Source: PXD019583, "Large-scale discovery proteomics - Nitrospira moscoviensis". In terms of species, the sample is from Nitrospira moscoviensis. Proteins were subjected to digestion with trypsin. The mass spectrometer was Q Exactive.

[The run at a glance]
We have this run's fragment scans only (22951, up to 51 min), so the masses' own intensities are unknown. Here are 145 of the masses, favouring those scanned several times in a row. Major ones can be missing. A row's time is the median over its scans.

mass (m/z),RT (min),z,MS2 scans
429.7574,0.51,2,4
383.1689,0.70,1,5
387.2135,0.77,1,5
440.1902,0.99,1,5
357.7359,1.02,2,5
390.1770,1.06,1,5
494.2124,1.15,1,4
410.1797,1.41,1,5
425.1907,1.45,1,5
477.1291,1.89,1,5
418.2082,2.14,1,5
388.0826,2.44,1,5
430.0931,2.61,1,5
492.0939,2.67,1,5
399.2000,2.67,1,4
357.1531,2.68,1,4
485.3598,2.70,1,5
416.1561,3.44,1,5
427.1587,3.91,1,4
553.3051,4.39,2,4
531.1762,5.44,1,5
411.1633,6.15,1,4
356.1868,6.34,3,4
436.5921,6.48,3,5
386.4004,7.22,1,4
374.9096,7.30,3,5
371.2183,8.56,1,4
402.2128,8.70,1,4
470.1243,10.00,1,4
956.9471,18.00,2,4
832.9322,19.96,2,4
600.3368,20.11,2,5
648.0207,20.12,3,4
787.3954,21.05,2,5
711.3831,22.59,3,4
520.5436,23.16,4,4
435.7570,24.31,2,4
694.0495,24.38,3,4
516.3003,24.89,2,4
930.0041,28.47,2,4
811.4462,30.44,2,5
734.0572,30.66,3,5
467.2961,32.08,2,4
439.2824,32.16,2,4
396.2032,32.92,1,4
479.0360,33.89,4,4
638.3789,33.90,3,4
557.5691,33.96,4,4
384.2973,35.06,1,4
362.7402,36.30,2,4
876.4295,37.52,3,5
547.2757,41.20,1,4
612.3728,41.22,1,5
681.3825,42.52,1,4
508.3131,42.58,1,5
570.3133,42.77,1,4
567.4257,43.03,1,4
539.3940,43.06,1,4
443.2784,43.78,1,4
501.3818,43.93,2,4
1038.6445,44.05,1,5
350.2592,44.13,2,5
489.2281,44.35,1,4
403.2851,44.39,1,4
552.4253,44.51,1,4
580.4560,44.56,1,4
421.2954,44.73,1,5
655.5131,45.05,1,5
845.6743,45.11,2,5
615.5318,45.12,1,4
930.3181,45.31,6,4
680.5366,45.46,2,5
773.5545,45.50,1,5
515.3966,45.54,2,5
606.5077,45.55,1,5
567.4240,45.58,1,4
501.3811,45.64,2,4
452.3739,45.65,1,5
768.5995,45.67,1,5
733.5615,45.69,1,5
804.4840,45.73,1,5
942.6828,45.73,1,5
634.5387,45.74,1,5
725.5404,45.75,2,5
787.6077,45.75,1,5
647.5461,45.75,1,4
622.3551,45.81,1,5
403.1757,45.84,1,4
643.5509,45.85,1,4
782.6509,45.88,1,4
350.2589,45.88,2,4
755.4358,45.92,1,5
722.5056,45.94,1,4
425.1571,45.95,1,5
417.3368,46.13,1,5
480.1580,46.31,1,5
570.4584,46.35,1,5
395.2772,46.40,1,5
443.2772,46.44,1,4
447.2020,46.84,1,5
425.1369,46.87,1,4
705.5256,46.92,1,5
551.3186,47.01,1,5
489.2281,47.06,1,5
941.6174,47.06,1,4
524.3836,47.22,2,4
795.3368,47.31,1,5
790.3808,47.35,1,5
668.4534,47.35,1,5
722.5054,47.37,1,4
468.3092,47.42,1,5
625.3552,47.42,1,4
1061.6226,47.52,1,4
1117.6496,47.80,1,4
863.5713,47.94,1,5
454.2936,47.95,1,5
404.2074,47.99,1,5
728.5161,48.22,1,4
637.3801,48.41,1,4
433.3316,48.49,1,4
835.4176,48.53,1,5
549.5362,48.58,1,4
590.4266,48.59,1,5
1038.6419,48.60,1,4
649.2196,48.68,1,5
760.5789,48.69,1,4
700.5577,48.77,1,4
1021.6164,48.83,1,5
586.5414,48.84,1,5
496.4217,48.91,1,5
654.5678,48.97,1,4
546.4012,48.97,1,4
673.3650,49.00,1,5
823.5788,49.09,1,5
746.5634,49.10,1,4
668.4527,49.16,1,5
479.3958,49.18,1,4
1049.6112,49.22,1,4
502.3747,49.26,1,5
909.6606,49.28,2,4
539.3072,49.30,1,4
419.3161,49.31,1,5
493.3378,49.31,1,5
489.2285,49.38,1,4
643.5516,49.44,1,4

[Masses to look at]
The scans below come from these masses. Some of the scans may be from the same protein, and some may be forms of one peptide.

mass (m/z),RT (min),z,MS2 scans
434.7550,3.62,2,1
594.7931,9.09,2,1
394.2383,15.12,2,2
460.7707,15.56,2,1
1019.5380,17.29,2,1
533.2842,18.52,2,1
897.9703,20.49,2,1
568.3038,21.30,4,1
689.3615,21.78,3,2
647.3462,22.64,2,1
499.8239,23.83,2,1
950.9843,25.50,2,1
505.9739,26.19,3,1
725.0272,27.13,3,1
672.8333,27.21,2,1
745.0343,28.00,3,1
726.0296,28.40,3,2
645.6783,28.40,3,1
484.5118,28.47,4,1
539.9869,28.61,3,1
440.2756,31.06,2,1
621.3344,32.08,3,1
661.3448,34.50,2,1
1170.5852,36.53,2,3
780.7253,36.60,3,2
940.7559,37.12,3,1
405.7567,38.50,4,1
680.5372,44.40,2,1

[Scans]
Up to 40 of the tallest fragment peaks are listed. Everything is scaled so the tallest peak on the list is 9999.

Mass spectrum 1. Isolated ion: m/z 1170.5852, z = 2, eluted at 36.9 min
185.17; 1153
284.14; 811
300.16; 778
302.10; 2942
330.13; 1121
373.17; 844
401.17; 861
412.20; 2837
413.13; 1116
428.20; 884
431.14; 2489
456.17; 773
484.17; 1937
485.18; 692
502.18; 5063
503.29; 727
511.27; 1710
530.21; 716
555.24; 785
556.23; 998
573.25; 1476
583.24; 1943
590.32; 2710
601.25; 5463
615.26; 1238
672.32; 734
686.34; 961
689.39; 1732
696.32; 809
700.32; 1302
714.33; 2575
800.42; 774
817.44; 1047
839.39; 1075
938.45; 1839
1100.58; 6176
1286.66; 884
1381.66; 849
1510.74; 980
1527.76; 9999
Proposed peptide: IVNGEEAVPGSWPWQVSLQDK via the M+1 peak (0.90)
Peak annotations: 185.17 a2+; 300.16 internal EAV; 330.13 internal EEA; 373.17 y3-NH3+; 412.20 internal PWQ; 428.20 internal PGSW; 503.29 y4+; 511.27 internal PWQV; 590.32 y5+; 689.39 y6+; 696.32 b7-NH3+; 800.42 y7-NH3+; 817.44 y7+; 1100.58 y9+; 1286.66 y10+; 1510.74 y13-NH3+; 1527.76 y13+

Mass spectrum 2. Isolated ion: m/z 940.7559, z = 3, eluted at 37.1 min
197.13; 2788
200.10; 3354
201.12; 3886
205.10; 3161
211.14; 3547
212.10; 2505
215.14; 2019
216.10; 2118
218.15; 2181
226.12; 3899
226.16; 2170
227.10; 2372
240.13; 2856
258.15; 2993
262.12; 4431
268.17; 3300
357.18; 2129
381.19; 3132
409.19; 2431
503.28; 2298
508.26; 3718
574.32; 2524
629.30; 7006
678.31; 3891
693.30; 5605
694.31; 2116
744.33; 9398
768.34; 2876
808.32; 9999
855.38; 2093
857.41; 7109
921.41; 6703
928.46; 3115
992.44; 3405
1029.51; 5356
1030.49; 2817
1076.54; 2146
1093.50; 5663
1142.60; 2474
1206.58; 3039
Proposed peptide: GFGFVEMSSDSEAQAAITALN[+0.9840]GAEM[+15.9949]GGR (0.90)
Peak annotations: 205.10 b2+; 262.12 b3+; 357.18 internal ALN[+0.9840]G; 381.19 a4+; 409.19 b4+; 508.26 b5+; 629.30 y7-CH4SO+; 693.30 y7+; 744.33 y8-CH4SO+; 768.34 b7+; 808.32 y8+; 855.38 b8+; 857.41 y9-CH4SO+; 921.41 y9+; 928.46 y10-CH4SO+; 992.44 y10+; 1093.50 y11+; 1206.58 y12+

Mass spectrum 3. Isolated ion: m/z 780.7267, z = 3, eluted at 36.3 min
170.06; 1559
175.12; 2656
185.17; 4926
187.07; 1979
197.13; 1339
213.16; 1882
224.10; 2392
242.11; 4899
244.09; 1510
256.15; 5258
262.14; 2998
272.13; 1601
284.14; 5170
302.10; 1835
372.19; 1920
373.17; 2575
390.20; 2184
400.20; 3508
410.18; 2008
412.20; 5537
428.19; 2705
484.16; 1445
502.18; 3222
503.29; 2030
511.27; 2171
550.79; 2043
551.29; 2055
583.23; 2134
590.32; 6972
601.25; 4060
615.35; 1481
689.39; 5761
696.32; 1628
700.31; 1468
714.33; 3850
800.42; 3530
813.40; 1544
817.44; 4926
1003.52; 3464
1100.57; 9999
Proposed peptide: IVNGEEAVPGSWPWQVSLQDK via the M+1 peak (0.90)
Peak annotations: 185.17 a2+; 187.07 internal GE; 197.13 internal VP; 213.16 b2+; 224.10 internal PGS-H2O; 242.11 internal PGS; 244.09 internal QD; 256.15 internal WP-CO; 262.14 y2+; 284.14 internal WP; 372.19 y3-H2O+; 373.17 y3-NH3+; 390.20 y3+; 412.20 internal PWQ; 428.19 internal PGSW; 503.29 y4+; 511.27 internal PWQV; 550.79 y9++; 551.29 y9++ M+1; 590.32 y5+; 689.39 y6+; 696.32 b7-NH3+; 800.42 y7-NH3+; 817.44 y7+; 1003.52 y8+; 1100.57 y9+

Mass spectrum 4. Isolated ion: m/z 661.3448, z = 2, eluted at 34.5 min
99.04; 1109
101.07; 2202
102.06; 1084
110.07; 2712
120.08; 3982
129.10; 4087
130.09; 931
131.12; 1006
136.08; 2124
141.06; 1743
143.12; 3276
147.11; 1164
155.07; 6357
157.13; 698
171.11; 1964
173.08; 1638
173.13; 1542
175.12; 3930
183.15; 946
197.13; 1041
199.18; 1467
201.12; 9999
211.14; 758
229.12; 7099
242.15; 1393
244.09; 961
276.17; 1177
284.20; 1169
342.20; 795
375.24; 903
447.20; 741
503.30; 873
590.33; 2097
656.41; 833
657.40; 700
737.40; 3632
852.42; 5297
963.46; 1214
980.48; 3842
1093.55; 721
Proposed peptide: DLLQDFSQVTR (0.99)
Peak annotations: 101.07 Imm-Q; 120.08 Imm-F; 175.12 y1+; 201.12 a2+; 229.12 b2+; 242.15 internal LQ; 244.09 internal QD; 276.17 y2+; 342.20 b3+; 375.24 y3+; 503.30 y4+; 590.33 y5+; 737.40 y6+; 852.42 y7+; 963.46 y8-NH3+; 980.48 y8+

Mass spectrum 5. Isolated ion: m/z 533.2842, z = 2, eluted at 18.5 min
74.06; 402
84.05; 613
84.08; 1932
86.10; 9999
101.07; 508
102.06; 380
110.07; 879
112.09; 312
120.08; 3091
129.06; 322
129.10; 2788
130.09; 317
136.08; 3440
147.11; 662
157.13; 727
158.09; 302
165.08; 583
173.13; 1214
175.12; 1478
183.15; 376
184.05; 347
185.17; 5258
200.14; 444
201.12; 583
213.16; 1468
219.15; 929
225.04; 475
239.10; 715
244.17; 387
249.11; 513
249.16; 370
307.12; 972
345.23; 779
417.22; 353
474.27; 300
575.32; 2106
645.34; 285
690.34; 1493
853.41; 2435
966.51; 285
Proposed peptide: VLYDTEIGR (0.99)
Peak annotations: 74.06 Imm-T; 84.05 Imm-E-H2O; 86.10 Imm-L/I; 102.06 Imm-E; 112.09 Imm-R-NH3; 136.08 Imm-Y; 158.09 y1-NH3+; 175.12 y1+; 185.17 a2+; 213.16 b2+; 345.23 y3+; 474.27 y4+; 575.32 y5+; 690.34 y6+; 853.41 y7+

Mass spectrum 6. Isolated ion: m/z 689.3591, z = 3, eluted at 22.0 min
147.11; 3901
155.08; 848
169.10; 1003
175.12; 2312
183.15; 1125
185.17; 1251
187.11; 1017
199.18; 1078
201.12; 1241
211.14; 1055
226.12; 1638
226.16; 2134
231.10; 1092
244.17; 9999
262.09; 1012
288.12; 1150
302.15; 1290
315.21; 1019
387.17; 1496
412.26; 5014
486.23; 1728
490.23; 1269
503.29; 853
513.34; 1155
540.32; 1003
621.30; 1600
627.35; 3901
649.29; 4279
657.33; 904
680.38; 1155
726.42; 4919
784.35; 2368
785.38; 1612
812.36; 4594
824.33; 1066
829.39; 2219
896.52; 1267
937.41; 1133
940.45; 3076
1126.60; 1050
Proposed peptide: [+27.9949]-SRDVYYKTEGIVSGAPAPK (0.85)
Peak annotations: 147.11 y1+; 169.10 internal AP; 187.11 internal VS; 226.12 internal GAP; 226.16 y2-H2O+; 231.10 internal TE; 244.17 y2+; 288.12 internal TEG; 315.21 y3+; 387.17 b3+; 412.26 y4+; 486.23 b4+; 540.32 y6+; 621.30 a5+; 627.35 y7+; 649.29 b5+; 726.42 y8+; 812.36 b6+; 896.52 y10+; 940.45 b7+; 1126.60 y12+

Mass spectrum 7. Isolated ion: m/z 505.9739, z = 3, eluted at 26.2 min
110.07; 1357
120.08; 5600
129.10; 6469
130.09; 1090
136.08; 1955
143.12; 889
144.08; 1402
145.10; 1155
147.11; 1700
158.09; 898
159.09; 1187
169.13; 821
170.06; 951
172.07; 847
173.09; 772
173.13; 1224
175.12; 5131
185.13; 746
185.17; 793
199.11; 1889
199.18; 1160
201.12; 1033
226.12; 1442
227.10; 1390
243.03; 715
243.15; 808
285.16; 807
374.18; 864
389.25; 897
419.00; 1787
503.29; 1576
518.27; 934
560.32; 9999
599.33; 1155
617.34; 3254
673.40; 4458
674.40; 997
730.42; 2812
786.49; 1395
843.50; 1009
Proposed peptide: AGFNKVILIGNLTR (0.99)
Peak annotations: 120.08 Imm-F; 158.09 y1-NH3+; 172.07 internal GN; 175.12 y1+; 243.15 y4-H2O++; 285.16 internal IGN; 389.25 y3+; 503.29 y4+; 518.27 b5+; 560.32 y5+; 599.33 b6-H2O+; 617.34 b6+; 673.40 y6+; 730.42 b7+; 786.49 y7+; 843.50 b8+

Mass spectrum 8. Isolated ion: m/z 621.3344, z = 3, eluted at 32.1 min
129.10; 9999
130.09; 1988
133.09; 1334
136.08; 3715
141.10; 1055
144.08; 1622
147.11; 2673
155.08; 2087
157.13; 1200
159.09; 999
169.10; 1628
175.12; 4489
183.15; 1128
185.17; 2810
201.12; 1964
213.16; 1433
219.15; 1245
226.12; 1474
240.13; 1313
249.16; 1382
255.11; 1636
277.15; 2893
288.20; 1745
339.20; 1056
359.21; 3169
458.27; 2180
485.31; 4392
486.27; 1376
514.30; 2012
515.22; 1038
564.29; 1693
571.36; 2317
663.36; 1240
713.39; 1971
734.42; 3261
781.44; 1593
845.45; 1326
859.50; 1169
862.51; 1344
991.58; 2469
Proposed peptide: unassigned

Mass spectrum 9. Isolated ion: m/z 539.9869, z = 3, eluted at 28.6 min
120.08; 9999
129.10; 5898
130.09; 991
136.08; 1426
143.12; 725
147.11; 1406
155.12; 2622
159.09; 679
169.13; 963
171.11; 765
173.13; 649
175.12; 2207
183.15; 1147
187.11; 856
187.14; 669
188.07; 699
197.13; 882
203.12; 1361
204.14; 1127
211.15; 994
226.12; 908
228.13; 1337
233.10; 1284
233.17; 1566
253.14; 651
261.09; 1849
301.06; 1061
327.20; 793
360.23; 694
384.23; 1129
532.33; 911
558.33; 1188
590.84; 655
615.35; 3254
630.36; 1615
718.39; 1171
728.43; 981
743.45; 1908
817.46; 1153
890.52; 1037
Proposed peptide: KPIGSFIFLGPTGVGK (0.99)
Peak annotations: 120.08 Imm-F; 129.10 y1-H2O+; 130.09 y1-NH3+; 143.12 internal IG-CO; 147.11 y1+; 171.11 internal IG; 183.15 internal PI-CO; 187.11 y2-NH3+; 204.14 y2+; 211.15 internal PI; 360.23 y4+; 558.33 y6+; 615.35 y7+; 630.36 b6+; 728.43 y8+; 743.45 b7+; 890.52 b8+

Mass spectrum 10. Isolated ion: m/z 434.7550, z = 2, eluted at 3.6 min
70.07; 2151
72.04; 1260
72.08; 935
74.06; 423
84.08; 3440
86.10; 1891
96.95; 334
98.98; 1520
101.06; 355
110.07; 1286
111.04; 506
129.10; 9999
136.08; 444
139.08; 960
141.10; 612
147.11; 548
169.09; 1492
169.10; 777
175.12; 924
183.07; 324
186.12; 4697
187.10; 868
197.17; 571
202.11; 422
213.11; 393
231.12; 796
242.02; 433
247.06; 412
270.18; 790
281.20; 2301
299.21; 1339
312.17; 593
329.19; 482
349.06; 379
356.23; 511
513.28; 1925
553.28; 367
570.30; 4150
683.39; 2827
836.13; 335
Proposed peptide: GKLGPSPGR (0.99)
Peak annotations: 70.07 Imm-P; 84.08 Imm-K-NH3; 86.10 Imm-L/I; 169.10 b2-NH3+; 175.12 y1+; 186.12 b2+; 281.20 b3-H2O+; 299.21 b3+; 312.17 y3-NH3+; 329.19 y3+; 356.23 b4+; 513.28 y5+; 553.28 y6-NH3+; 570.30 y6+; 683.39 y7+

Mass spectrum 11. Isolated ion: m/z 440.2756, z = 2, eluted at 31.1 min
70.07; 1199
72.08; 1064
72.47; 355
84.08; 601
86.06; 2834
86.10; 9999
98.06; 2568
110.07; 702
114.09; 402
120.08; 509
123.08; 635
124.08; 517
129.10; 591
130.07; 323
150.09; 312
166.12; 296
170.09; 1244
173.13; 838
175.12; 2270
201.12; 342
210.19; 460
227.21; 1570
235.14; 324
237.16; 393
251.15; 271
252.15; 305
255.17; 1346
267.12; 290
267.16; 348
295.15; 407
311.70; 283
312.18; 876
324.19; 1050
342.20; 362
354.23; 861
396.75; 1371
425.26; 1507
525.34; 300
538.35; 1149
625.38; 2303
Proposed peptide: [+27.9949]-ILSLIHR (0.85)
Peak annotations: 86.10 Imm-L/I; 110.07 Imm-H; 114.09 a1+; 173.13 internal LS-CO; 175.12 y1+; 201.12 internal LS; 237.16 b2-H2O+; 251.15 internal IH; 255.17 b2+; 295.15 y2-NH3+; 312.18 y2+; 324.19 b3-H2O+; 342.20 b3+; 425.26 y3+; 538.35 y4+; 625.38 y5+

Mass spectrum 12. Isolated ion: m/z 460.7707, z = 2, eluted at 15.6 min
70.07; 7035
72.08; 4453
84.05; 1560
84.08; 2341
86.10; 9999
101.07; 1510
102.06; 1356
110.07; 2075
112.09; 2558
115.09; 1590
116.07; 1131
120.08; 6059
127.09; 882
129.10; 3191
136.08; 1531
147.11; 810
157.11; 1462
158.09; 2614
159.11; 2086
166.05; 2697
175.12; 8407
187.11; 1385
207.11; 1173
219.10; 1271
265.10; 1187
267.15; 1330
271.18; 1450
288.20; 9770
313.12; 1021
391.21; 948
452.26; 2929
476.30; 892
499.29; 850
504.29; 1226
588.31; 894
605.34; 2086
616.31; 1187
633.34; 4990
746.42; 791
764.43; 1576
Proposed peptide: RSFIELR (0.99)
Peak annotations: 84.05 Imm-E-H2O; 86.10 Imm-L/I; 102.06 Imm-E; 112.09 Imm-R-NH3; 120.08 Imm-F; 157.11 y1-H2O+; 158.09 y1-NH3+; 175.12 y1+; 271.18 y2-NH3+; 288.20 y2+; 391.21 b3+; 452.26 precursor-NH3++; 476.30 a4+; 504.29 b4+; 605.34 a5+; 616.31 b5-NH3+; 633.34 b5+; 746.42 b6+; 764.43 y6+

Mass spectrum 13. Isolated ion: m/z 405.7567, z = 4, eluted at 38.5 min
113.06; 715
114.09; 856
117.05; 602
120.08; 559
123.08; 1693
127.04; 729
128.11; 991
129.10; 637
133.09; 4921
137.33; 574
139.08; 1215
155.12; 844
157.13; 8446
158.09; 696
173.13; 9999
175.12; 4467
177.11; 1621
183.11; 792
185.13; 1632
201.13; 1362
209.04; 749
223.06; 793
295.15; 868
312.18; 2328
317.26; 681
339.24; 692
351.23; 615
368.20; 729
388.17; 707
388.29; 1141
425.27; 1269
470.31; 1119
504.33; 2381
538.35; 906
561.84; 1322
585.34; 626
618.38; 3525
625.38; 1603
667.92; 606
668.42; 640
Against scan 11, this peptide measures about 740.46 Da heavier. The peaks in common include scan 11's y1+, y2+, y3+, y4+ and y5+.
Proposed peptide: ALTVLDRILSLIHR (0.99)
Peak annotations: 157.13 a2+; 158.09 y1-NH3+; 173.13 internal TV-CO; 175.12 y1+; 183.11 internal TV-H2O; 185.13 b2+; 201.13 internal TV; 295.15 y2-NH3+; 312.18 y2+; 425.27 y3+; 470.31 internal RILS; 504.33 y8++; 538.35 y4+; 561.84 y9++; 618.38 y10++; 625.38 y5+; 667.92 y11++; 668.42 y11++ M+1

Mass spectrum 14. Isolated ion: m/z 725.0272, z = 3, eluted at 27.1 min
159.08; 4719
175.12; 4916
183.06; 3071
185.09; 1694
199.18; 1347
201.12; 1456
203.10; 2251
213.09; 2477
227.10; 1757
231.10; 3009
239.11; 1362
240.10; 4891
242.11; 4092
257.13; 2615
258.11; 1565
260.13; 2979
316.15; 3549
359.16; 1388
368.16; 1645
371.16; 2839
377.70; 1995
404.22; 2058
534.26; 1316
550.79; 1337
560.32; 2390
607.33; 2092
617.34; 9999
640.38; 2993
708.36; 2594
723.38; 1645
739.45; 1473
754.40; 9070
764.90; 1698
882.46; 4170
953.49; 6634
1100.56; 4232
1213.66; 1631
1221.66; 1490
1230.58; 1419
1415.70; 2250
Proposed peptide: SATEQQLSDLFAQHGGVASAR (0.99)
Peak annotations: 159.08 b2+; 175.12 y1+; 201.12 internal LS; 203.10 internal TE-CO; 213.09 internal TE-H2O; 231.10 internal TE; 240.10 internal EQ-H2O; 242.11 b3-H2O+; 257.13 internal QQ; 258.11 internal EQ; 260.13 b3+; 316.15 internal LSD; 359.16 internal TEQ; 371.16 b4-H2O+; 377.70 y8++; 404.22 y4+; 550.79 y11++; 560.32 y6+; 607.33 y12++; 617.34 y7+; 708.36 y14++; 754.40 y8+; 764.90 y15++; 882.46 y9+; 953.49 y10+; 1100.56 y11+; 1415.70 y14+

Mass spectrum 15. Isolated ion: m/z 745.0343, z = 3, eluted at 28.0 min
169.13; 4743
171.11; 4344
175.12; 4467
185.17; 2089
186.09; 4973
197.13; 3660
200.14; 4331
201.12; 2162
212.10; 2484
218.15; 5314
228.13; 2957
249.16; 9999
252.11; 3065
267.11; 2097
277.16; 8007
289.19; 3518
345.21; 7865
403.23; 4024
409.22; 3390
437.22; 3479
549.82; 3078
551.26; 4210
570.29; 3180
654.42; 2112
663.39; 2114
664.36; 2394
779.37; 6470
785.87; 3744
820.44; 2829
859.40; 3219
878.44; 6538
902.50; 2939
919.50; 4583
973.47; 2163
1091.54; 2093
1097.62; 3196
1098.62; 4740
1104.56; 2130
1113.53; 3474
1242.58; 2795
Proposed peptide: unidentified

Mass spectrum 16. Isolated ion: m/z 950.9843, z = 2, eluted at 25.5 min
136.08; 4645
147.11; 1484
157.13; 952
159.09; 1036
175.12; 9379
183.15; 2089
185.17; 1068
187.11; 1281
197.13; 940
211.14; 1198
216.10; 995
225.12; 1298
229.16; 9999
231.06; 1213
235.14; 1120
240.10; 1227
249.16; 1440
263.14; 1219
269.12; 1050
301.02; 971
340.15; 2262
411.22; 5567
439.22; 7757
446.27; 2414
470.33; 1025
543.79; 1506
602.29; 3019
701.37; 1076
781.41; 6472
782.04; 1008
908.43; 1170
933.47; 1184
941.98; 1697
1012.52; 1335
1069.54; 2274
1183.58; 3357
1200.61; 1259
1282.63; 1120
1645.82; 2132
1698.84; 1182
Proposed peptide: [-17.0265]-QIDVYVNGPGSGRESAIR (0.90)
Peak annotations: 136.08 Imm-Y; 175.12 y1+; 197.13 a2+; 225.12 b2+; 235.14 internal VY-CO; 263.14 internal VY; 269.12 internal NGP; 340.15 b3+; 411.22 a4+; 439.22 b4+; 446.27 y4+; 543.79 y11++; 602.29 b5+; 781.41 y15++; 941.98 precursor-H2O++; 1012.52 y10-NH3+; 1069.54 y11-NH3+; 1183.58 y12-NH3+; 1200.61 y12+

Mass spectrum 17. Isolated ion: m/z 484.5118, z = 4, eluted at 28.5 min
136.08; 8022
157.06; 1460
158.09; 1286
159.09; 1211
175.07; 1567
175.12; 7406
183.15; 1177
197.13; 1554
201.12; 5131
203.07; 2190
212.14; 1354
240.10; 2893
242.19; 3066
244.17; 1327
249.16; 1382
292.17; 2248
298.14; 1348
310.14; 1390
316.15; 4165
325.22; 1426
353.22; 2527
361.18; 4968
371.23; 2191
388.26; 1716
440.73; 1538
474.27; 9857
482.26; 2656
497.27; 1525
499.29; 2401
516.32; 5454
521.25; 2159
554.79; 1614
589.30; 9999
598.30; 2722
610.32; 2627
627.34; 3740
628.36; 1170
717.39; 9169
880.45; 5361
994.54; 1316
Proposed peptide: KLEQQLSDLYKDIGER (0.99)
Peak annotations: 136.08 Imm-Y; 158.09 y1-NH3+; 175.07 internal SD-CO; 175.12 y1+; 201.12 internal LS; 203.07 internal SD; 242.19 b2+; 292.17 internal YK; 298.14 internal LSD-H2O; 316.15 internal LSD; 353.22 b3-H2O+; 361.18 y3+; 371.23 b3+; 440.73 y7++; 474.27 y4+; 482.26 b4-NH3+; 497.27 y8++; 499.29 b4+; 554.79 y9++; 589.30 y5+; 598.30 y10++; 610.32 b5-NH3+; 627.34 b5+; 717.39 y6+; 880.45 y7+

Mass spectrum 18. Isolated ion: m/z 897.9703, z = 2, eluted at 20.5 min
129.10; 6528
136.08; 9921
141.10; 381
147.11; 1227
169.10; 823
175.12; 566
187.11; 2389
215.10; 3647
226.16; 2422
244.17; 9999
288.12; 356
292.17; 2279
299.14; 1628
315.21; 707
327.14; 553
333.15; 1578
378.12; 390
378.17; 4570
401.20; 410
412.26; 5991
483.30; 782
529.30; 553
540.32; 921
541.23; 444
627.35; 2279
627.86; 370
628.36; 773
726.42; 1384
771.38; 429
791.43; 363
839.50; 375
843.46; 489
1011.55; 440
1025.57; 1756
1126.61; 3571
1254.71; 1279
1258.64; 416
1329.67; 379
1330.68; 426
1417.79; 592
Compared with scan 6, this peptide measures about 271.13 Da lighter. Shared peaks include that scan's y1+, y2+, y3+, y4+, y6+, y7+, y8+ and y12+. Moved by the same mass: that scan's b4+ to 215.10 (b2+ here), b5+ to 378.17 (b3+ here), b6+ to 541.23 (b4+ here).
Proposed peptide: DVYYKTEGIVSGAPAPK (0.99)
Peak annotations: 129.10 y1-H2O+; 136.08 Imm-Y; 141.10 internal AP-CO; 147.11 y1+; 169.10 internal AP; 187.11 a2+; 215.10 b2+; 226.16 y2-H2O+; 244.17 y2+; 288.12 internal TEG; 292.17 internal YK; 299.14 internal YY-CO; 315.21 y3+; 327.14 internal YY; 378.17 b3+; 401.20 internal TEGI; 412.26 y4+; 483.30 y5+; 540.32 y6+; 541.23 b4+; 627.35 y7+; 627.86 y13++; 726.42 y8+; 839.50 y9+; 1025.57 y11+; 1126.61 y12+; 1254.71 y13+

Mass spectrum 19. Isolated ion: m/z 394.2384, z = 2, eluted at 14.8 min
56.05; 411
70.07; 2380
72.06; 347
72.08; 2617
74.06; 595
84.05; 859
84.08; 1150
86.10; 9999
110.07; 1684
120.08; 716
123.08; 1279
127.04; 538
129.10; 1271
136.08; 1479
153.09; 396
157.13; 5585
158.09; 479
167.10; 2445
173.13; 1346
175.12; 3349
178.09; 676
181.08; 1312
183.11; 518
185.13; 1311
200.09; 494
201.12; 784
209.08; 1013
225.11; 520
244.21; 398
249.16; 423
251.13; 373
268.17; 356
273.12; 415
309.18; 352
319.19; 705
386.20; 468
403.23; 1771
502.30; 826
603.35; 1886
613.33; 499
Proposed peptide: ALTVLDR (0.90)
Peak annotations: 72.08 Imm-V; 74.06 Imm-T; 86.10 Imm-L/I; 157.13 a2+; 158.09 y1-NH3+; 173.13 internal TV-CO; 175.12 y1+; 183.11 internal TV-H2O; 185.13 b2+; 201.12 internal TV; 268.17 b3-H2O+; 273.12 y2-NH3+; 386.20 y3-NH3+; 403.23 y3+; 502.30 y4+; 603.35 y5+

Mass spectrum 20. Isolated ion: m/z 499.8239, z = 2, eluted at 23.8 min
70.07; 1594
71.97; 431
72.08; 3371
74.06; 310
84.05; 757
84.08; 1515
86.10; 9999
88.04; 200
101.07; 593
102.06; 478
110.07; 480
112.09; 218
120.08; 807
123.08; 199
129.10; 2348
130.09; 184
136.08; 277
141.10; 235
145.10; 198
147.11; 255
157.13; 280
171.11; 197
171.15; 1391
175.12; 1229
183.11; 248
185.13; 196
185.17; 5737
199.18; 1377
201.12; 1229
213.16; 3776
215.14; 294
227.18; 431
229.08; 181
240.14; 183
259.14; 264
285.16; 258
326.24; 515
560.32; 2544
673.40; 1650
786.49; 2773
Relative to scan 7, the neutral mass is about 517.27 Da lighter. Shared peaks include scan 7's y1+, y5+, y6+ and y7+. Moved by the same mass: scan 7's b7+ to 213.16 (b2+ here), b8+ to 326.24 (b3+ here).
Proposed peptide: VILIGNLTR (0.99)
Peak annotations: 72.08 Imm-V; 74.06 Imm-T; 86.10 Imm-L/I; 112.09 Imm-R-NH3; 171.11 internal IG; 175.12 y1+; 185.17 a2+; 199.18 internal IL-CO; 213.16 b2+; 215.14 internal LT; 227.18 internal IL; 259.14 y2-NH3+; 285.16 internal IGN; 326.24 b3+; 560.32 y5+; 673.40 y6+; 786.49 y7+

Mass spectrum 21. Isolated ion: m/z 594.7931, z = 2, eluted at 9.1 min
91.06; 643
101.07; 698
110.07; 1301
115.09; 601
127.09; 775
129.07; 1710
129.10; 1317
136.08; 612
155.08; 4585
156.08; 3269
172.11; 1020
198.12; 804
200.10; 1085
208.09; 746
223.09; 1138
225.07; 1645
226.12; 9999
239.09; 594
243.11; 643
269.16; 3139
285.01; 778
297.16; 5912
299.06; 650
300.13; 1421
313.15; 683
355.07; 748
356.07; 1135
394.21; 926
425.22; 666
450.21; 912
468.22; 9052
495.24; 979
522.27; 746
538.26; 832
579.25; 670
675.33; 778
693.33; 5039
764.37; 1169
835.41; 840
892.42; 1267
Proposed peptide: AGAPGAAPQPAGSH (0.99)
Peak annotations: 101.07 a2+; 110.07 Imm-H; 127.09 internal PG-CO; 129.07 b2+; 155.08 internal PG; 156.08 y1+; 172.11 a3+; 198.12 internal PQ-CO; 200.10 b3+; 226.12 internal PQ; 243.11 y2+; 269.16 a4+; 297.16 b4+; 300.13 y3+; 313.15 internal PAGS; 394.21 internal APQP; 425.22 b6+; 450.21 y5-H2O+; 468.22 y5+; 495.24 y11++; 522.27 internal PGAAPQ; 538.26 internal PQPAGS; 579.25 y6-NH3+; 693.33 y7+; 764.37 y8+; 835.41 y9+; 892.42 y10+

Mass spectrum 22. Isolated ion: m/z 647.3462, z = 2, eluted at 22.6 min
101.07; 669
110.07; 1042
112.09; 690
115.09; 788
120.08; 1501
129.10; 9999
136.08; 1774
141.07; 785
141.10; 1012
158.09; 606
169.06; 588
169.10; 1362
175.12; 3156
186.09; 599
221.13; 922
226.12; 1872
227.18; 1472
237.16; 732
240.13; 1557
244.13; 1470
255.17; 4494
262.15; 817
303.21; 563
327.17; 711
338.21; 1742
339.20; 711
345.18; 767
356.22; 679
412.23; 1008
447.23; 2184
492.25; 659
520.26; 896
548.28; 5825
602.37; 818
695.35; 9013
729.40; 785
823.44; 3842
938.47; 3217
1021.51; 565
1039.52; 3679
Proposed peptide: [+27.9949]-IITDKFTGQSR (0.80)
Peak annotations: 101.07 Imm-Q; 112.09 Imm-R-NH3; 120.08 Imm-F; 158.09 y1-NH3+; 175.12 y1+; 186.09 internal GQ; 227.18 a2+; 237.16 b2-H2O+; 244.13 internal DK; 255.17 b2+; 262.15 y2+; 327.17 internal TDK-H2O; 338.21 b3-H2O+; 345.18 internal TDK; 356.22 b3+; 412.23 y7++; 447.23 y4+; 492.25 internal TDKF; 520.26 y9++; 548.28 y5+; 695.35 y6+; 823.44 y7+; 938.47 y8+; 1021.51 y9-H2O+; 1039.52 y9+

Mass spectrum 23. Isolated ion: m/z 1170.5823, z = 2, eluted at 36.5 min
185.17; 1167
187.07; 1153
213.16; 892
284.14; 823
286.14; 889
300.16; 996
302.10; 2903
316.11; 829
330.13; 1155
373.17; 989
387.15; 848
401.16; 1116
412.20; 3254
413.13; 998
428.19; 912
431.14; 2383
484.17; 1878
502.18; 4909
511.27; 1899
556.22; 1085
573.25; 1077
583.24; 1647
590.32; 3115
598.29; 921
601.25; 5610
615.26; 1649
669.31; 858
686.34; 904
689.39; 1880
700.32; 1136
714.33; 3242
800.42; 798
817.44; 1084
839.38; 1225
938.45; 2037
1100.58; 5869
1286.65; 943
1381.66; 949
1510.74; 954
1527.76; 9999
Proposed peptide: IVNGEEAVPGSWPWQVSLQDK via the M+1 peak (0.90)
Peak annotations: 185.17 a2+; 213.16 b2+; 300.16 internal EAV; 316.11 internal GEE; 330.13 internal EEA; 373.17 y3-NH3+; 387.15 internal GEEA; 412.20 internal PWQ; 428.19 internal PGSW; 511.27 internal PWQV; 590.32 y5+; 689.39 y6+; 800.42 y7-NH3+; 817.44 y7+; 1100.58 y9+; 1286.65 y10+; 1510.74 y13-NH3+; 1527.76 y13+

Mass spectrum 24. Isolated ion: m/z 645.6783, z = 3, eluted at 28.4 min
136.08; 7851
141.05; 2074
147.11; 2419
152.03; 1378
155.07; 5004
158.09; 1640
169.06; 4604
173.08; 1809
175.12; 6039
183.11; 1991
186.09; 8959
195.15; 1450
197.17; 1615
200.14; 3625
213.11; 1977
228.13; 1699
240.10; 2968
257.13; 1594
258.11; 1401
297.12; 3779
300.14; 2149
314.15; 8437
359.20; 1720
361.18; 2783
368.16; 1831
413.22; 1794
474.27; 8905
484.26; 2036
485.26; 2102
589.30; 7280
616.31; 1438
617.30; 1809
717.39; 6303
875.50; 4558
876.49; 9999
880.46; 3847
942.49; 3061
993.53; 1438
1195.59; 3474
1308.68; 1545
Same neutral mass as scan 17, in a different charge state and at about the same time. Recurring here: that scan's y1+, y3+, y4+, y5+, y6+ and y7+.
Proposed peptide: KLEQQLSDLYKDIGER (0.99)
Peak annotations: 136.08 Imm-Y; 158.09 y1-NH3+; 175.12 y1+; 359.20 y6++; 361.18 y3+; 474.27 y4+; 589.30 y5+; 717.39 y6+; 880.46 y7+; 942.49 b8+; 993.53 y8+; 1195.59 y10+; 1308.68 y11+

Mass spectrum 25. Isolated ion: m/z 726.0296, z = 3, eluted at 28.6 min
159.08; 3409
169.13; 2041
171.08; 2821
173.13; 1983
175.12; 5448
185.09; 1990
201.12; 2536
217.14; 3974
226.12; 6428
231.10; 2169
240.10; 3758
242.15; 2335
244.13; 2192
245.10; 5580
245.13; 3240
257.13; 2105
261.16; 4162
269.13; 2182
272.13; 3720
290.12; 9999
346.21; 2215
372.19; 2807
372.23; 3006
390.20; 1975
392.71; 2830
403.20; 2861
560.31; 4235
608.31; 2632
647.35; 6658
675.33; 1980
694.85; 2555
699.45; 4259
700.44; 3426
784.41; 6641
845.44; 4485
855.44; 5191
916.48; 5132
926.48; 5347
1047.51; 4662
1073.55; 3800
Proposed peptide: STTEQQLSDLFAAHGSVASAR (0.90)
Peak annotations: 171.08 b2-H2O+; 175.12 y1+; 226.12 internal GSV-H2O; 244.13 internal GSV; 272.13 b3-H2O+; 392.71 y8++; 647.35 y7+; 694.85 y14++; 784.41 y8+; 855.44 y9+; 926.48 y10+; 1073.55 y11+

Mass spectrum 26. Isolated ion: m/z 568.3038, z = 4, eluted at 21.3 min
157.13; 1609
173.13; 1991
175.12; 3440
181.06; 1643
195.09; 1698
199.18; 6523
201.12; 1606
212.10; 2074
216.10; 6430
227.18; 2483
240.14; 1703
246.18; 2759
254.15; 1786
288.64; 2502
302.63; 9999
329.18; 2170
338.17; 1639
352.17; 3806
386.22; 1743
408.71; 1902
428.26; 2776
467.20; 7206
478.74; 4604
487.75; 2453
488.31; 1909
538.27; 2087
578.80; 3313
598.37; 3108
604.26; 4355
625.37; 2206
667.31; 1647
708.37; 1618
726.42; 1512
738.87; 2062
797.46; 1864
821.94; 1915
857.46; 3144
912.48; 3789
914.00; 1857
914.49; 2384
Proposed peptide: HGSGQHVLGTVTAIDATHIEVK (0.99)
Peak annotations: 173.13 internal TV-CO; 195.09 b2+; 201.12 internal TV; 246.18 y2+; 302.63 b6++; 352.17 b7++; 408.71 b8++; 467.20 b5+; 478.74 b10-H2O++; 487.75 b10++; 488.31 y4+; 578.80 b12-H2O++; 604.26 b6+; 625.37 y5+; 726.42 y6+; 797.46 y7+; 912.48 y8+

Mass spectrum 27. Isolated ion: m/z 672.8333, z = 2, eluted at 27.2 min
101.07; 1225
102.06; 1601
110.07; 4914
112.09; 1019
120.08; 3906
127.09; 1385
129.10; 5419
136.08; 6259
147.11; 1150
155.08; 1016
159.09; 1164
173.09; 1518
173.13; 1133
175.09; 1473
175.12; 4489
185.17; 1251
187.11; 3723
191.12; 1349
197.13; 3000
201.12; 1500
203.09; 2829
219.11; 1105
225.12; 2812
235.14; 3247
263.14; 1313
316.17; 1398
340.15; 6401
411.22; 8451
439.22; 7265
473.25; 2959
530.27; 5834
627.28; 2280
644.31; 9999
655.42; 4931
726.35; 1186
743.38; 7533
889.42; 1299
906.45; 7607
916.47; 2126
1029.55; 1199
Against scan 16, this peptide measures about 556.30 Da lighter. The peaks in common include scan 16's b2+, b3+, b4+ and y1+. Shifted by that mass: that scan's y12+ to 644.31 (y7+ here).
Proposed peptide: [-17.0265]-QIDVYVNGPGSGR (0.99)
Peak annotations: 101.07 Imm-Q; 112.09 Imm-R-NH3; 127.09 internal GP-CO; 136.08 Imm-Y; 155.08 internal GP; 175.12 y1+; 197.13 a2+; 225.12 b2+; 235.14 internal VY-CO; 263.14 internal VY; 340.15 b3+; 411.22 a4+; 439.22 b4+; 473.25 y5+; 530.27 y6+; 627.28 y7-NH3+; 644.31 y7+; 726.35 y8-NH3+; 743.38 y8+; 889.42 y9-NH3+; 906.45 y9+

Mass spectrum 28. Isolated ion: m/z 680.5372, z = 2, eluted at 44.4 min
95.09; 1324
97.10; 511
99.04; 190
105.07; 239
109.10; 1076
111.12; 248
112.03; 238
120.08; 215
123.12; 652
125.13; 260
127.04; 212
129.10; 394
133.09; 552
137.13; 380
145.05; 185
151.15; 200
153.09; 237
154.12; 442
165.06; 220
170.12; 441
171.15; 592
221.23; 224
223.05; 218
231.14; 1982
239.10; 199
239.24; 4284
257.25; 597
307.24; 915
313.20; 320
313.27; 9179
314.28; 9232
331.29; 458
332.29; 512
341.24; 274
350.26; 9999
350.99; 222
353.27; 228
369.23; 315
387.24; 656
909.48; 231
Proposed peptide: no confident match

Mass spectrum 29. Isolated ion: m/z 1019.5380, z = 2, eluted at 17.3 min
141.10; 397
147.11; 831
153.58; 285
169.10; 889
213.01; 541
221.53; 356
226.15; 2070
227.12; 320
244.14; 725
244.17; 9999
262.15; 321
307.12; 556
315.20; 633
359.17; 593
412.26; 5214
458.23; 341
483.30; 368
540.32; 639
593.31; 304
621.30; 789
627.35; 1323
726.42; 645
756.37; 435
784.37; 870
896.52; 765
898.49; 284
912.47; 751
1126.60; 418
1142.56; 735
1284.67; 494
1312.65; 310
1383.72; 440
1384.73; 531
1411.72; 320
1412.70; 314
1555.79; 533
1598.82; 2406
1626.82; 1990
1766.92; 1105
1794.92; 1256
Relative to scan 6, this peptide measures about 27.99 Da lighter. Shared peaks include that scan's y2+, y3+, y4+, y6+, y7+, y8+, y10+ and y12+. Shifted by that mass: that scan's b3+ to 359.17, b4+ to 458.23, b5+ to 621.30, b6+ to 784.37, b7+ to 912.47.
Proposed peptide: SRDVYYKTEGIVSGAPAPK (0.99)
Peak annotations: 141.10 internal AP-CO; 147.11 y1+; 169.10 internal AP; 226.15 y2-H2O+; 227.12 b2-NH3+; 244.14 b2+; 244.17 y2+; 315.20 y3+; 359.17 b3+; 412.26 y4+; 458.23 b4+; 483.30 y5+; 540.32 y6+; 593.31 a5+; 621.30 b5+; 627.35 y7+; 726.42 y8+; 756.37 a6+; 784.37 b6+; 896.52 y10+; 912.47 b7+; 1126.60 y12+; 1142.56 b9+; 1312.65 b11+; 1411.72 b12+; 1555.79 b14+; 1598.82 a15+; 1626.82 b15+; 1766.92 a17+; 1794.92 b17+

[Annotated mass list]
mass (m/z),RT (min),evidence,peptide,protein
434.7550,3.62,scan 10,GKLGPSPGR,Uncharacterized protein (A0A0K2GK18)
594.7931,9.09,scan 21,AGAPGAAPQPAGSH,Cytochrome ubiquinol oxidase subunit I (A0A0K2GGF2)
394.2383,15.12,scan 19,ALTVLDR,Uncharacterized protein (A0A0K2GK18)
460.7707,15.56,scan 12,RSFIELR,Uncharacterized protein (A0A0K2GK18)
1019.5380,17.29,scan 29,SRDVYYKTEGIVSGAPAPK,Cytochrome ubiquinol oxidase subunit I (A0A0K2GGF2)
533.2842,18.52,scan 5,VLYDTEIGR,Uncharacterized protein (A0A0K2G9V9)
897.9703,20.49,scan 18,DVYYKTEGIVSGAPAPK,Cytochrome ubiquinol oxidase subunit I (A0A0K2GGF2)
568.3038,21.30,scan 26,HGSGQHVLGTVTAIDATHIEVK,DUF5666 domain-containing protein (A0A0K2G7S6)
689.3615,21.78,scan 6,[+27.9949]-SRDVYYKTEGIVSGAPAPK,Cytochrome ubiquinol oxidase subunit I (A0A0K2GGF2)
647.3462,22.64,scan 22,[+27.9949]-IITDKFTGQSR (uncertain),"rbpA, if the peptide is right"
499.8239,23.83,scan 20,VILIGNLTR,ssb
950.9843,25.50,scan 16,[-17.0265]-QIDVYVNGPGSGRESAIR,rpsK
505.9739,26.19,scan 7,AGFNKVILIGNLTR,ssb
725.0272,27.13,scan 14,SATEQQLSDLFAQHGGVASAR,a variant or close relative of rbpA
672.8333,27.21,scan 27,[-17.0265]-QIDVYVNGPGSGR,rpsK
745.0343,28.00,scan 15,unassigned,-
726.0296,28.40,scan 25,STTEQQLSDLFAAHGSVASAR,rbpA
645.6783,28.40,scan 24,KLEQQLSDLYKDIGER,Uncharacterized protein (A0A0K2G9V9)
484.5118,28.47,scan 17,KLEQQLSDLYKDIGER,Uncharacterized protein (A0A0K2G9V9)
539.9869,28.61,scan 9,KPIGSFIFLGPTGVGK,clpC
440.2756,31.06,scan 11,[+27.9949]-ILSLIHR,Uncharacterized protein (A0A0K2GK18)
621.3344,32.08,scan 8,unassigned,-
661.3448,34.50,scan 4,DLLQDFSQVTR,Uncharacterized protein (A0A0K2GK18)
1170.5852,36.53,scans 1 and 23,IVNGEEAVPGSWPWQVSLQDK via the M+1 peak,"Chymotrypsinogen A (P00766) of Bos taurus, a contaminant"
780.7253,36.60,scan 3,IVNGEEAVPGSWPWQVSLQDK via the M+1 peak,"Chymotrypsinogen A (P00766) of Bos taurus, a contaminant"
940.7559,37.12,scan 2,GFGFVEMSSDSEAQAAITALN[+0.9840]GAEM[+15.9949]GGR,a variant or close relative of rbpA
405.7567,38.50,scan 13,ALTVLDRILSLIHR,Uncharacterized protein (A0A0K2GK18)
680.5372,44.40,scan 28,unassigned,-

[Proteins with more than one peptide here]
- Scans 2, 14 and 25: 3 peptides of Putative RNA-binding protein RbpA (rbpA, A0A0K2GGK5) or of its close relatives. Scan 22 may belong here too.
- Scans 4, 10, 11, 12, 13 and 19: 6 peptides of Uncharacterized protein (NITMOv2_4574, A0A0K2GK18). These scans cover residues 7-17, 53-59, 110-123 and 207-215 of its 245 residues.
- Scans 5, 17 and 24: 2 peptides of Uncharacterized protein (NITMOv2_1328, A0A0K2G9V9). These scans cover residues 45-60 and 74-82 of its 108 residues.
- Scans 6, 18, 21 and 29: 3 peptides of Cytochrome ubiquinol oxidase subunit I (NITMOv2_3643, A0A0K2GGF2). These scans cover residues 51-69 and 621-634 of its 634 residues.
- Scans 7 and 20: 2 peptides of Single-stranded DNA-binding protein (ssb, A0A0K2G806). These scans cover residues 2-15 of its 136 residues.
- Scans 16 and 27: 2 peptides of Small ribosomal subunit protein uS11 (rpsK, A0A0K2G9W5). These scans cover residues 79-96 of its 127 residues.